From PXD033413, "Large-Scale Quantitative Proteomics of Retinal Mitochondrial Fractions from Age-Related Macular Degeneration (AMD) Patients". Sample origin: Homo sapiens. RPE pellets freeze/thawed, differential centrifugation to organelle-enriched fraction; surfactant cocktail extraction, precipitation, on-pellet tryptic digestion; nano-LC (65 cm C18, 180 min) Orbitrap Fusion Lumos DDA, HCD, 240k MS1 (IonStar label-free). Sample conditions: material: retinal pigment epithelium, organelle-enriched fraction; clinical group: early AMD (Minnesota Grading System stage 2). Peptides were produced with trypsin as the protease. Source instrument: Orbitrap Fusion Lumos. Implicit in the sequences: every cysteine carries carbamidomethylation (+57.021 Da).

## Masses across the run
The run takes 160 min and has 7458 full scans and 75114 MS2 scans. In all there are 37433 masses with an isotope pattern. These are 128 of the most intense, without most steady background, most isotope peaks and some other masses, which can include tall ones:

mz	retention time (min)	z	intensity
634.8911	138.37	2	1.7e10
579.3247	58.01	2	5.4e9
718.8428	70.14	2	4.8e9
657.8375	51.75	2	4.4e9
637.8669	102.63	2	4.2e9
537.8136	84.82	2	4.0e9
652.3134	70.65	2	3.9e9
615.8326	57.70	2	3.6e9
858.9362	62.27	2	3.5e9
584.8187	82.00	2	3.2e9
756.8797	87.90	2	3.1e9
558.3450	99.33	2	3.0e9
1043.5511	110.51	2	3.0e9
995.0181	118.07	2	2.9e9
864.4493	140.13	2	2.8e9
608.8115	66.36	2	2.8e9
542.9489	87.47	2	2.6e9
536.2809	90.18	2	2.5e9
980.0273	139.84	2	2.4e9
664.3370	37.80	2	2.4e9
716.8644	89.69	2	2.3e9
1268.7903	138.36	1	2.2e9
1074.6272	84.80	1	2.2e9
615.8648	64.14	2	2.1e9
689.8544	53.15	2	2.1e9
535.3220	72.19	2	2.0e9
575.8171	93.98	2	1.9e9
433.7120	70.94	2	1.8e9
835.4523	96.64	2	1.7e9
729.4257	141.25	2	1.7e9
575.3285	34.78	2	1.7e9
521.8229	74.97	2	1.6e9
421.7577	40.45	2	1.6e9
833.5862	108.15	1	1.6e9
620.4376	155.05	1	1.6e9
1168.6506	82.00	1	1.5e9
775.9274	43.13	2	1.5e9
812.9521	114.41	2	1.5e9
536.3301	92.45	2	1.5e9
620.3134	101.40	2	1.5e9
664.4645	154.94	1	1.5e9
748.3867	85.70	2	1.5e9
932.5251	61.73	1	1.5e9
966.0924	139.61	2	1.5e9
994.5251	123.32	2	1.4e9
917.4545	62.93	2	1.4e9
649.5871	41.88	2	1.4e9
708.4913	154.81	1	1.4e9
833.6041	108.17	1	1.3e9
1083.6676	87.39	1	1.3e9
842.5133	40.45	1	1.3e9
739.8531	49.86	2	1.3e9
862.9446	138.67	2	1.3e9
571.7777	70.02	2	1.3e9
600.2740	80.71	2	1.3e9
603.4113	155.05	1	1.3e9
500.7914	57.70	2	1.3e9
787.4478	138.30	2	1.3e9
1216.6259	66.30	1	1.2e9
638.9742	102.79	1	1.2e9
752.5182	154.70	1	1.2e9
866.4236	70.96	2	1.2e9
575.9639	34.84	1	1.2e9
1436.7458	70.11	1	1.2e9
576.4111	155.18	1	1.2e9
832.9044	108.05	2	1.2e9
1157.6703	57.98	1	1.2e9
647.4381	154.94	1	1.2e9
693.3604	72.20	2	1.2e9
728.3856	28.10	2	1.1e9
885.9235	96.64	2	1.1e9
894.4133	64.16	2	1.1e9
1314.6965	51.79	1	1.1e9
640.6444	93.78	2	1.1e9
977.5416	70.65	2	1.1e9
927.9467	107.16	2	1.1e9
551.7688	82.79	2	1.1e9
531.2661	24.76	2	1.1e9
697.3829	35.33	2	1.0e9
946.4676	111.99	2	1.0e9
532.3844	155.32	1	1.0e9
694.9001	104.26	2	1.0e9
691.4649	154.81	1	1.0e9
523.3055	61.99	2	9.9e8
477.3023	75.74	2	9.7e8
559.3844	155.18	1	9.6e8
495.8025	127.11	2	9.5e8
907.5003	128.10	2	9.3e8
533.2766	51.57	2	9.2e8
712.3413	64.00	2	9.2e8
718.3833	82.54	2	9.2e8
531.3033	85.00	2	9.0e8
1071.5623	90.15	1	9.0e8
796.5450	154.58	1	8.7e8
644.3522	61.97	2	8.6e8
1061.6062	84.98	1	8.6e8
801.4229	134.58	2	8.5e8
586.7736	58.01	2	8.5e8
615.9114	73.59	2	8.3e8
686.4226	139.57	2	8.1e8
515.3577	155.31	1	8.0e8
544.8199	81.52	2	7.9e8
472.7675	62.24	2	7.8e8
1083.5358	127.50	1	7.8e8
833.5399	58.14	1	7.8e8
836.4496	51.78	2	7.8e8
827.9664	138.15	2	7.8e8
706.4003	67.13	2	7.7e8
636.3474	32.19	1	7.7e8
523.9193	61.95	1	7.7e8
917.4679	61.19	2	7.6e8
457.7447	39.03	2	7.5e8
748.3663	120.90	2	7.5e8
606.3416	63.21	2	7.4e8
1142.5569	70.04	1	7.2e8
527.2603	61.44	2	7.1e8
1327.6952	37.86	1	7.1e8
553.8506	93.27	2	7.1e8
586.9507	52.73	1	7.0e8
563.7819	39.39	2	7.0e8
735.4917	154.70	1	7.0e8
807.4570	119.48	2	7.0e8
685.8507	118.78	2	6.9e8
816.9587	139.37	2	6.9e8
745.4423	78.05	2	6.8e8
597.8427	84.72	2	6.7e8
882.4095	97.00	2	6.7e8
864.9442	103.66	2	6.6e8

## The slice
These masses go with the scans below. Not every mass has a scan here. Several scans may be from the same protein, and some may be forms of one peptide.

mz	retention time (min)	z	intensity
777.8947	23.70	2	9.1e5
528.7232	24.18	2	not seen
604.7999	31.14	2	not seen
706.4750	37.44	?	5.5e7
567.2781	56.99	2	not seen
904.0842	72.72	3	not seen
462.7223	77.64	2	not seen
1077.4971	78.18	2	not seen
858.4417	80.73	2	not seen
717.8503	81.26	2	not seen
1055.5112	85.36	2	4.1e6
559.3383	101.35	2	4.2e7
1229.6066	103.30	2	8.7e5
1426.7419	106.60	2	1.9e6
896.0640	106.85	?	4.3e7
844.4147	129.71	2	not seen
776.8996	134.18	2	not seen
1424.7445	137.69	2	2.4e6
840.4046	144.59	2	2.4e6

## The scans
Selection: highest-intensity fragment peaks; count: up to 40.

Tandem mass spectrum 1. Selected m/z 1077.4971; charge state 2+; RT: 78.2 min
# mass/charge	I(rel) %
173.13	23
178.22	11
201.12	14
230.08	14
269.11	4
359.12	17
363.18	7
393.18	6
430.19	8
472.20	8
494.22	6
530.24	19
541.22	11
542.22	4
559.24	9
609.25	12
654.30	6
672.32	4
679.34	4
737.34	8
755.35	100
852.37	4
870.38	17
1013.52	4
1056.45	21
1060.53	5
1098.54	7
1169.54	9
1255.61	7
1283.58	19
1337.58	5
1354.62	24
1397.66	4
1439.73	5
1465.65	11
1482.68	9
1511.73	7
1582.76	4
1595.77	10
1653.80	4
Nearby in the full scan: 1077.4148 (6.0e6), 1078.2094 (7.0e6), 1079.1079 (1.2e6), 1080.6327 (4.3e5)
Assignments: [(393.18, "y3 +MDK"), (530.24, "y4 +H"), (755.35, "y6 +PQ"), (870.38, "y7 +D"), (1056.45, "y8 +W"), (1169.54, "y9 +I"), (1283.58, "y10 +N"), (1354.62, "y11 +A"), (1482.68, "y12 +Q"), (1595.77, "y13 +L"), (201.12, "b2 +TV"), (430.19, "b4 +ND"), (559.24, "b5 +E"), (672.32, "b6 +L"), (1098.54, "b10"), (737.34, "y6-18"), (852.37, "y7-18"), (1337.58, "y11-17"), (1465.65, "y12-17"), (541.22, "b5-18"), (654.30, "b6-18"), (173.13, "a2"), (230.08, "internal ND"), (269.11, "internal HM"), (359.12, "internal NDE"), (363.18, "internal PQH"), (472.20, "internal NDEL"), (494.22, "internal PQHM"), (609.25, "internal PQHMD")]
Assignment: TVNDELQANIWDPQHMDK, 99%
Protein: Protein EFR3 homolog B (EFR3B, Q9Y2G0)

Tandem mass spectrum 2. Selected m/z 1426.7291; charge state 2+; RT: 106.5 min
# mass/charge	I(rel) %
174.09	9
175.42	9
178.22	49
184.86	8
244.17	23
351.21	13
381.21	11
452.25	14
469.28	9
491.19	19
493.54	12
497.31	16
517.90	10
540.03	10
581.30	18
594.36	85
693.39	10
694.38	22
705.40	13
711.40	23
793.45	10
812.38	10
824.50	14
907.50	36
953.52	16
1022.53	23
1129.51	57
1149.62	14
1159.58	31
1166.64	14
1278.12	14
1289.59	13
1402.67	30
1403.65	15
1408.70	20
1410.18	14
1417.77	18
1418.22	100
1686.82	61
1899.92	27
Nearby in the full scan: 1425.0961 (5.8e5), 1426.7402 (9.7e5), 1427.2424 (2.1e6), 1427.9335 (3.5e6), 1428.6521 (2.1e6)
Assignments: [(244.17, "y2 +PK"), (497.31, "y5 +GPV"), (594.36, "y6 +P"), (793.45, "y8 +AQ"), (907.50, "y10 +GG"), (1022.53, "y11 +D"), (1159.58, "y12 +H"), (1402.67, "y14 +NE"), (1686.82, "y17 +GQV"), (1899.92, "y19 +NV"), (469.28, "b5"), (711.40, "b7 +EL"), (824.50, "b8 +L"), (953.52, "b9 +E"), (1166.64, "b11 +NV"), (705.40, "y7-17"), (381.21, "b4-17"), (452.25, "b5-17"), (581.30, "b6-17"), (693.39, "b7-18"), (694.38, "b7-17"), (1149.62, "b11-17"), (1418.22, "parent-17^2")]
Assignment: QVAVAELLENVGQVNEHDGGAQPGPVPK, 90%
Protein: Wolframin (WFS1, O76024)

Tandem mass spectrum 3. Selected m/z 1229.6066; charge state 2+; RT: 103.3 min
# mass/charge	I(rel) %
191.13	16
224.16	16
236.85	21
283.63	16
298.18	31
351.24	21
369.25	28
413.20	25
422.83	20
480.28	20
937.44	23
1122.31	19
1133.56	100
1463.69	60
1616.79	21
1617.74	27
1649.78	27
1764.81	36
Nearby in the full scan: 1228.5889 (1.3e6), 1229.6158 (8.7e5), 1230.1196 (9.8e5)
Assignments: [(937.44, "y8"), (1133.56, "y10 +PV"), (1463.69, "y13 +SQD"), (1649.78, "y15 +SV"), (1764.81, "y16 +D"), (298.18, "b3 +LPS"), (413.20, "internal PTVD")]
Assignment: LPSVPTVDSVSQDPVSNMSITER, 90%
Protein: Lipopolysaccharide-responsive and beige-like anchor protein (LRBA, P50851)

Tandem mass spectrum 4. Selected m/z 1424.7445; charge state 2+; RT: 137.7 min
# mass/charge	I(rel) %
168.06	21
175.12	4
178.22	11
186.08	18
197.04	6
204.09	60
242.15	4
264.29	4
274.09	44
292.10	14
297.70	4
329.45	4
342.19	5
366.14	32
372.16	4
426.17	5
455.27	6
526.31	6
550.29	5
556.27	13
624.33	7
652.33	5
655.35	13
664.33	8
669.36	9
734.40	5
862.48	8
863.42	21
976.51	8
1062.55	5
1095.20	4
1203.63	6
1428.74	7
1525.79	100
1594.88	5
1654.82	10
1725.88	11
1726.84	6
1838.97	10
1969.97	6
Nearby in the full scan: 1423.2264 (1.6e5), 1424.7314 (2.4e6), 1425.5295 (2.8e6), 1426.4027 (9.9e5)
Assignments: [(664.33, "y7"), (863.42, "y9 +AQ"), (976.51, "y10 +I"), (1203.63, "y12 +NL"), (1428.74, "y14 +PQ"), (1525.79, "y15 +P"), (1654.82, "y16 +E"), (1725.88, "y17 +A"), (1838.97, "y18 +L"), (242.15, "b2 +IQ"), (556.27, "b5 +ENA"), (669.36, "b6 +L"), (652.33, "b6-17"), (342.19, "internal PLM"), (455.27, "internal LPLM"), (655.35, "internal PLMLAE")]
Assignment: IQENALPLMLAEPPQNLIAQSQSGTGK, 99%
Protein: ATP-dependent RNA helicase DDX19B (DDX19B, Q9UMR2)

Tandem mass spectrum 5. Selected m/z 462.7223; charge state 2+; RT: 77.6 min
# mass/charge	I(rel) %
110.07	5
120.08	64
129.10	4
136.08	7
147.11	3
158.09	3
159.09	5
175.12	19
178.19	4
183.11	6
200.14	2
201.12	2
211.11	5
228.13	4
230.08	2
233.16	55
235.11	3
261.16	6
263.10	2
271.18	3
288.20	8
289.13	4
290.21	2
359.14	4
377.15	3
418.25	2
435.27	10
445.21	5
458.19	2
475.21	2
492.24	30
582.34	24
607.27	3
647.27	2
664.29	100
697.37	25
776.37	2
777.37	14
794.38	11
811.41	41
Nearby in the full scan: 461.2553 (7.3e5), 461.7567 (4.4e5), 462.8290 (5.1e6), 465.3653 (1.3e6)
Assignments: [(175.12, "y1 +R"), (492.24, "y3 +WM"), (607.27, "y4 +D"), (664.29, "y5 +G"), (777.37, "y6 +I"), (261.16, "b2 +FI"), (158.09, "y1-17"), (289.13, "y2-17"), (475.21, "y3-17"), (647.27, "y5-17"), (233.16, "a2"), (359.14, "internal GDW"), (120.08, "immonium F"), (159.09, "immonium W")]
Assignment: FIGDWMR, 99%
Protein: Wolframin (WFS1, O76024)

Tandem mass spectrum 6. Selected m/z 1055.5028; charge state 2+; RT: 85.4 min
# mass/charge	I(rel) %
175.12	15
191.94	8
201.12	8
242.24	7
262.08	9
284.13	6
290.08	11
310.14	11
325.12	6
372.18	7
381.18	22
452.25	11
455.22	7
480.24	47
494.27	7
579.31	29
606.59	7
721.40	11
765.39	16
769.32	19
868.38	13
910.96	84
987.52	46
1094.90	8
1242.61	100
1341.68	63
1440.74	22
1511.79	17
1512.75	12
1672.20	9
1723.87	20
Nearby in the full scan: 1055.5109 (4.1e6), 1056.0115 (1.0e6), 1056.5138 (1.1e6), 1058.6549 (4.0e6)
Assignments: [(175.12, "y1 +R"), (1242.61, "y10"), (1341.68, "y11 +V"), (1440.74, "y12 +V"), (1511.79, "y13 +A"), (1723.87, "y15 +PD"), (910.96, "y16^2 +P"), (290.08, "b2 +CE"), (769.32, "b7"), (868.38, "b8 +V"), (262.08, "a2"), (310.14, "internal PPD"), (381.18, "internal PPDA"), (480.24, "internal PPDAV"), (579.31, "internal PPDAVV")]
Assignment: CEPPDAVVWPQNVEQVSR, 90%
Protein: Probable D-lactate dehydrogenase, mitochondrial (LDHD, Q86WU2)

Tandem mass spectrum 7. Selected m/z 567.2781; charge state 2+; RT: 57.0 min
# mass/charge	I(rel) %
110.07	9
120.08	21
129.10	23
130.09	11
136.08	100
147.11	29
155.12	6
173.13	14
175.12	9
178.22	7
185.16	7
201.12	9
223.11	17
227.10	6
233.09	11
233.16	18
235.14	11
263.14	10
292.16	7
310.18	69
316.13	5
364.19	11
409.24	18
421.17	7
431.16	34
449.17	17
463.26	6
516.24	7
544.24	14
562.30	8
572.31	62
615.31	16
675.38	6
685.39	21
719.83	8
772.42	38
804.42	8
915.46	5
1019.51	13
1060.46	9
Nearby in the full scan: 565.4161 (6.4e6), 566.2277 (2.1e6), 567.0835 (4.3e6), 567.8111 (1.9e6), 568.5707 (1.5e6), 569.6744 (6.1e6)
Assignments: [(147.11, "y1 +K"), (310.18, "y2 +Y"), (409.24, "y3 +V"), (572.31, "y4 +Y"), (685.39, "y5 +I"), (772.42, "y6 +S"), (449.17, "b4"), (129.10, "y1-18"), (130.09, "y1-17"), (292.16, "y2-18"), (431.16, "b4-18"), (544.24, "b5-18"), (421.17, "a4"), (173.13, "internal SI-28"), (201.12, "internal SI"), (233.09, "internal S(-h2o)Y"), (235.14, "internal YV-28"), (263.14, "internal YV"), (364.19, "internal YSI"), (463.26, "internal SIYV"), (136.08, "immonium Y")]
Assignment: ES(-h2o)YSIYVYK, 60% or E(-h2o)SYSIYVYK, 30%
Protein: Histone H2B type 1-J (H2BC11, P06899) (or a close relative)

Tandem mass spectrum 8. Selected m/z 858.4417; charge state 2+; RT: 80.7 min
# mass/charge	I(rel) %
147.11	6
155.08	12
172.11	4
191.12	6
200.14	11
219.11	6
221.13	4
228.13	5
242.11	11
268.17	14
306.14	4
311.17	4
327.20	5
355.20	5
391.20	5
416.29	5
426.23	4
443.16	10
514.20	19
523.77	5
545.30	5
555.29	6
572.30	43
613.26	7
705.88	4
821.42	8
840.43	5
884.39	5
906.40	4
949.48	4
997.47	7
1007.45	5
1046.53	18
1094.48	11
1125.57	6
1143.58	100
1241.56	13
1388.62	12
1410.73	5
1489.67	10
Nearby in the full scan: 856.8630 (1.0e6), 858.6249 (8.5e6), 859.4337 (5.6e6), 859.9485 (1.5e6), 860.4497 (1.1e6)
Assignments: [(147.11, "y1 +K"), (821.42, "y7"), (949.48, "y8 +Q"), (1046.53, "y9 +P"), (523.77, "y9^2"), (1143.58, "y10 +P"), (572.30, "y10^2"), (1410.73, "y13 +PGL"), (705.88, "y13^2"), (219.11, "b2 +AF"), (306.14, "b3 +S"), (1125.57, "y10-18"), (555.29, "b6-18"), (191.12, "a2"), (155.08, "internal PG"), (200.14, "internal LN-28"), (228.13, "internal LN"), (242.11, "internal SPG"), (268.17, "internal PGL"), (355.20, "internal SPGL")]
Assignment: AFSPGLPPQSCSLNLK, 90%
Protein: Acyl-coenzyme A diphosphatase FITM2 (FITM2, Q8N6M3)

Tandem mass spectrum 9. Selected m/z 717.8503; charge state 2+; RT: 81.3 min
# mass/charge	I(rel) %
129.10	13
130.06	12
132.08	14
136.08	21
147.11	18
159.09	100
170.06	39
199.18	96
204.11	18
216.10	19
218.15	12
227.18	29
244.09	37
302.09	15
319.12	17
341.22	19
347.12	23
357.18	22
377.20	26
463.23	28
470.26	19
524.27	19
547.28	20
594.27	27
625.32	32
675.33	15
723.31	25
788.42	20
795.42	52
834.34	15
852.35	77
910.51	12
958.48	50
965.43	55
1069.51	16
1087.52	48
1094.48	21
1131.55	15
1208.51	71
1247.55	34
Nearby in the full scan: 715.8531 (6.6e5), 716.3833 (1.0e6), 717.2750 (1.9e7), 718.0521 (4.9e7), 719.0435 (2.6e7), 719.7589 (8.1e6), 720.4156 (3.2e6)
Assignments: [(147.11, "y1 +K"), (218.15, "y2 +A"), (463.23, "y5 +GGM"), (594.27, "y6 +M"), (723.31, "y7 +E"), (852.35, "y8 +E"), (965.43, "y9 +I"), (1094.48, "y10 +E"), (1208.51, "y11 +N"), (227.18, "b2 +LI"), (341.22, "b3 +N"), (470.26, "b4 +E"), (129.10, "y1-18"), (834.34, "y8-18"), (199.18, "a2"), (216.10, "internal NE-28"), (244.09, "internal NE"), (357.18, "internal INE")]
Assignment: LINEIEEMGGMAK, 99%
Protein: Methylmalonyl-CoA mutase, mitochondrial (MMUT, P22033)
Likely co-fragmented peptide: WCEYGLTFTEK, 2+, precursor 717.32. Ions: b2 347.12, y3 377.20, y4 524.27, y5 625.32, y7 795.42, y8 958.48, y9 1087.52, y10 1247.55

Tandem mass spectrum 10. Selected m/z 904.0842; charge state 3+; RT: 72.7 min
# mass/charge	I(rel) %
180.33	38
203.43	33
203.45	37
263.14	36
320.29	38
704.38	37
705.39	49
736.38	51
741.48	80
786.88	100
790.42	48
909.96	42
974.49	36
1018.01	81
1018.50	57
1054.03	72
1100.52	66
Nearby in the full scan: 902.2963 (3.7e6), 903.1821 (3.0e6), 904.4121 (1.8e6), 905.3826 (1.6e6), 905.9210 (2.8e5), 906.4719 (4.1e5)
Assignments: [(741.48, "y6"), (736.38, "y14^2"), (909.96, "y17^2 +SFL"), (974.49, "y18^2 +E"), (1018.01, "y19^2 +S")]
Assignment: SSEDDAASESFLPSEGASSDPVTLRR, 60% or other, 40%
Protein: E3 ubiquitin-protein ligase AMFR (AMFR, Q9UKV5), if the peptide is right

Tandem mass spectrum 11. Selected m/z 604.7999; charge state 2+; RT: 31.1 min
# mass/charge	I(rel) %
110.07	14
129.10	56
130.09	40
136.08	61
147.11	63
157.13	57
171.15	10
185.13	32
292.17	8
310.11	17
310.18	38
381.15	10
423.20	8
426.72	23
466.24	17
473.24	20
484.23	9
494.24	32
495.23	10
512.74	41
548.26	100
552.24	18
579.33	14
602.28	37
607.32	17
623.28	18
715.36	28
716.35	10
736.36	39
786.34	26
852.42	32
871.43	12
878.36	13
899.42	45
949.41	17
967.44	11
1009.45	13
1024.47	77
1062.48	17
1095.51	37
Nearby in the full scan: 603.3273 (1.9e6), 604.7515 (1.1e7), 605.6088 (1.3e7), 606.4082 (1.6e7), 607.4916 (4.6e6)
Assignments: [(147.11, "y1 +K"), (310.18, "y2 +Y"), (473.24, "y3 +Y"), (602.28, "y4 +E"), (715.36, "y5 +I"), (852.42, "y6 +H"), (426.72, "y6^2"), (967.44, "y7 +D"), (484.23, "y7^2"), (1024.47, "y8 +G"), (512.74, "y8^2"), (1095.51, "y9 +A"), (548.26, "y9^2"), (185.13, "b2 +LA"), (494.24, "b5 +GDH"), (607.32, "b6 +I"), (736.36, "b7 +E"), (899.42, "b8 +Y"), (1062.48, "b9 +Y"), (129.10, "y1-18"), (130.09, "y1-17"), (292.17, "y2-18"), (157.13, "a2"), (466.24, "a5"), (579.33, "a6"), (871.43, "a8"), (310.11, "internal GDH"), (381.15, "internal AGDH"), (423.20, "internal GDHI"), (110.07, "immonium H"), (136.08, "immonium Y")]
Assignment: LAGDHIEYYK, 99%
Protein: Mitochondrial inner membrane protein OXA1L (OXA1L, Q15070)

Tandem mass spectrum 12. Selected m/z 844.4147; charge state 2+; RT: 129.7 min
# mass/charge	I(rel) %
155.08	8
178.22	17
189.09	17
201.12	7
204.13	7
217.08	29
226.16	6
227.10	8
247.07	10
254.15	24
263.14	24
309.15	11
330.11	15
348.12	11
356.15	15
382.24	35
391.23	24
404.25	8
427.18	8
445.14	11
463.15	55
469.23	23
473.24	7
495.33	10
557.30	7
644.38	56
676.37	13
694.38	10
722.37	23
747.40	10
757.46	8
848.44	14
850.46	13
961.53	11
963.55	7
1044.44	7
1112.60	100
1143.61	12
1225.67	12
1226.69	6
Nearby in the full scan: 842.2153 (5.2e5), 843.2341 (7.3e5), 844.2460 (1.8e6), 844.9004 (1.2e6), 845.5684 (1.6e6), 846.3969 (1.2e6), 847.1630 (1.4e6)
Assignments: [(263.14, "y2 +PF"), (391.23, "y3 +K"), (644.38, "y6 +PGV"), (757.46, "y7 +L"), (1112.60, "y10 +PEE"), (217.08, "b2 +DT"), (348.12, "b3 +M"), (463.15, "b4 +D"), (1044.44, "b9"), (330.11, "b3-18"), (445.14, "b4-18"), (189.09, "a2"), (155.08, "internal PG"), (226.16, "internal KP"), (227.10, "internal PE"), (247.07, "internal MD"), (254.15, "internal PGV"), (356.15, "internal PEE"), (382.24, "internal PGVK"), (469.23, "internal LPEE")]
Assignment: DTMDLPEELPGVKPF, 99%
Protein: Methylmalonyl-CoA mutase, mitochondrial (MMUT, P22033)

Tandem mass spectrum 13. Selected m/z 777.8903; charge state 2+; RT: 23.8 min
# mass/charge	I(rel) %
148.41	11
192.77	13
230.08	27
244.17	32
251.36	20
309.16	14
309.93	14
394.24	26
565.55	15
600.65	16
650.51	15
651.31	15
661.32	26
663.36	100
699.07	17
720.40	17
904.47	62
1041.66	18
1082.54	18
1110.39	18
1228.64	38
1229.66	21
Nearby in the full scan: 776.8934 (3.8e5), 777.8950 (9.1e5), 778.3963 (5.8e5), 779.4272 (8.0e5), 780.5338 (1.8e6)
Assignments: [(720.40, "y7"), (904.47, "y9 +PS"), (1228.64, "y12 +PNI"), (663.36, "y13^2 +P"), (230.08, "b2 +DN"), (651.31, "b6"), (661.32, "b13^2"), (309.16, "internal NPP")]
Assignment: DNPPNIPSSSSKPKS, 90%
Protein: Mitochondrial inner membrane protein OXA1L (OXA1L, Q15070)

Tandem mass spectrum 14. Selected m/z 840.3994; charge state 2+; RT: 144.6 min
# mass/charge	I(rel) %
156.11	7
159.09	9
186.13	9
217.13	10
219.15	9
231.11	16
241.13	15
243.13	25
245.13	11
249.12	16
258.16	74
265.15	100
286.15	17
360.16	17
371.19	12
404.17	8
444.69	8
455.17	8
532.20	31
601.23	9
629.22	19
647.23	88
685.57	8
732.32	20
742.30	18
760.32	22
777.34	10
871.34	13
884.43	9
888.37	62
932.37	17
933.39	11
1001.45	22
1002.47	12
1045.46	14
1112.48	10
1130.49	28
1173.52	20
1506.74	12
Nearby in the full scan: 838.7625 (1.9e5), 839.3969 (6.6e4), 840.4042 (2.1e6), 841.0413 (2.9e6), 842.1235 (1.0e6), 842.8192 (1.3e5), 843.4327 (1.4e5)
Assignments: [(647.23, "b5"), (760.32, "b6 +L"), (1001.45, "b8 +IQ"), (1130.49, "b9 +E"), (629.22, "b5-18"), (742.30, "b6-18"), (1112.48, "b9-18"), (732.32, "a6"), (371.19, "internal IQE")]
Assignment: EDLECLIQEQM(ox)KK, 80% or other, 20%
Protein: Gamma-adducin (ADD3, Q9UEY8), if the peptide is right

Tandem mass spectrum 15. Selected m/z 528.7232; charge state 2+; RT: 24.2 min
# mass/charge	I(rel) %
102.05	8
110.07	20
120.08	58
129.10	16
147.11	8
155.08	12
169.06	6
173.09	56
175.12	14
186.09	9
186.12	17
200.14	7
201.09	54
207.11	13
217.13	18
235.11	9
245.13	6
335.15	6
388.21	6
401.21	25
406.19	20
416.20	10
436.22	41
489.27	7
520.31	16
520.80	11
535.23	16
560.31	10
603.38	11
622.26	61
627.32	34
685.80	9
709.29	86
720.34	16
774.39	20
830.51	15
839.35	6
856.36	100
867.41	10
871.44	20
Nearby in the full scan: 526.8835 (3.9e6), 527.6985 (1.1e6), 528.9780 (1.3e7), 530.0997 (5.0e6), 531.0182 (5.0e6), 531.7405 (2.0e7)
Assignments: [(175.12, "y1 +R"), (335.15, "y2 +C"), (406.19, "y3 +A"), (535.23, "y4 +E"), (622.26, "y5 +S"), (709.29, "y6 +S"), (856.36, "y7 +F"), (201.09, "b2 +AE"), (173.09, "a2"), (207.11, "internal FS-28"), (235.11, "internal FS"), (102.05, "immonium E"), (120.08, "immonium F")]
Assignment: AEFSSEACR, 99%
Protein: Selenoprotein F (SELENOF, O60613)

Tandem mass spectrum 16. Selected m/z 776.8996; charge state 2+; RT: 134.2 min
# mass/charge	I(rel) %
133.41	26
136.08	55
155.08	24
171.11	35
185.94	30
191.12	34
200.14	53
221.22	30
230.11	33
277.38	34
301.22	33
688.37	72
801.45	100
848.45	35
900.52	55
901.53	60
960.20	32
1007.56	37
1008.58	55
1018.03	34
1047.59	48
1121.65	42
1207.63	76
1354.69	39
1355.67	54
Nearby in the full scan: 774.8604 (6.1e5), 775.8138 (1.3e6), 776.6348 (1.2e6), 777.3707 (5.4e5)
Assignments: [(688.37, "y6"), (801.45, "y7 +I"), (900.52, "y8 +V"), (1047.59, "y9 +F"), (1207.63, "y10 +C"), (1354.69, "y11 +F"), (171.11, "a2"), (901.53, "y8 isotope")]
Assignment: TPFCFVINALSQR, 99%
Protein: Pleckstrin homology domain-containing family A member 2 (PLEKHA2, Q9HB19)

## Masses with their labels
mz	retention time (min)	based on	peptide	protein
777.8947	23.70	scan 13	DNPPNIPSSSSKPKS	OXA1L
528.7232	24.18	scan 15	AEFSSEACR	SELENOF
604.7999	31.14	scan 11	LAGDHIEYYK	OXA1L
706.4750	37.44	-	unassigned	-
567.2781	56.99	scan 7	ES(-h2o)YSIYVYK (site uncertain)	H2BC11 (or a close relative)
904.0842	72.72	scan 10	SSEDDAASESFLPSEGASSDPVTLRR (uncertain)	AMFR, if the peptide is right
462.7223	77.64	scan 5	FIGDWMR	WFS1
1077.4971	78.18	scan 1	TVNDELQANIWDPQHMDK	EFR3B
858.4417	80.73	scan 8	AFSPGLPPQSCSLNLK	FITM2
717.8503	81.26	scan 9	LINEIEEMGGMAK	MMUT
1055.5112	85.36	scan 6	CEPPDAVVWPQNVEQVSR	LDHD
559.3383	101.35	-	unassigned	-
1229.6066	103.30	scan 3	LPSVPTVDSVSQDPVSNMSITER	LRBA
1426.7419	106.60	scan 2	QVAVAELLENVGQVNEHDGGAQPGPVPK	WFS1
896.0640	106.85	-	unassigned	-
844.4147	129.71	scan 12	DTMDLPEELPGVKPF	MMUT
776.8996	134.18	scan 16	TPFCFVINALSQR	PLEKHA2
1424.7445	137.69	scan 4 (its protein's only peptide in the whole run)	IQENALPLMLAEPPQNLIAQSQSGTGK	DDX19B (rests on one peptide)
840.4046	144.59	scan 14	EDLECLIQEQM(ox)KK (uncertain)	ADD3, if the peptide is right

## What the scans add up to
- Scans 2 and 5: 2 peptides of Wolframin (WFS1, O76024). These scans cover residues 194-221 and 726-732 of its 890 residues.
- Scans 9 and 12: 2 peptides of Methylmalonyl-CoA mutase, mitochondrial (MMUT, P22033). These scans cover residues 77-91 and 445-457 of its 750 residues.
- Scans 11 and 13: 2 peptides of Mitochondrial inner membrane protein OXA1L (OXA1L, Q15070). These scans cover residues 188-197 and 412-426 of its 435 residues.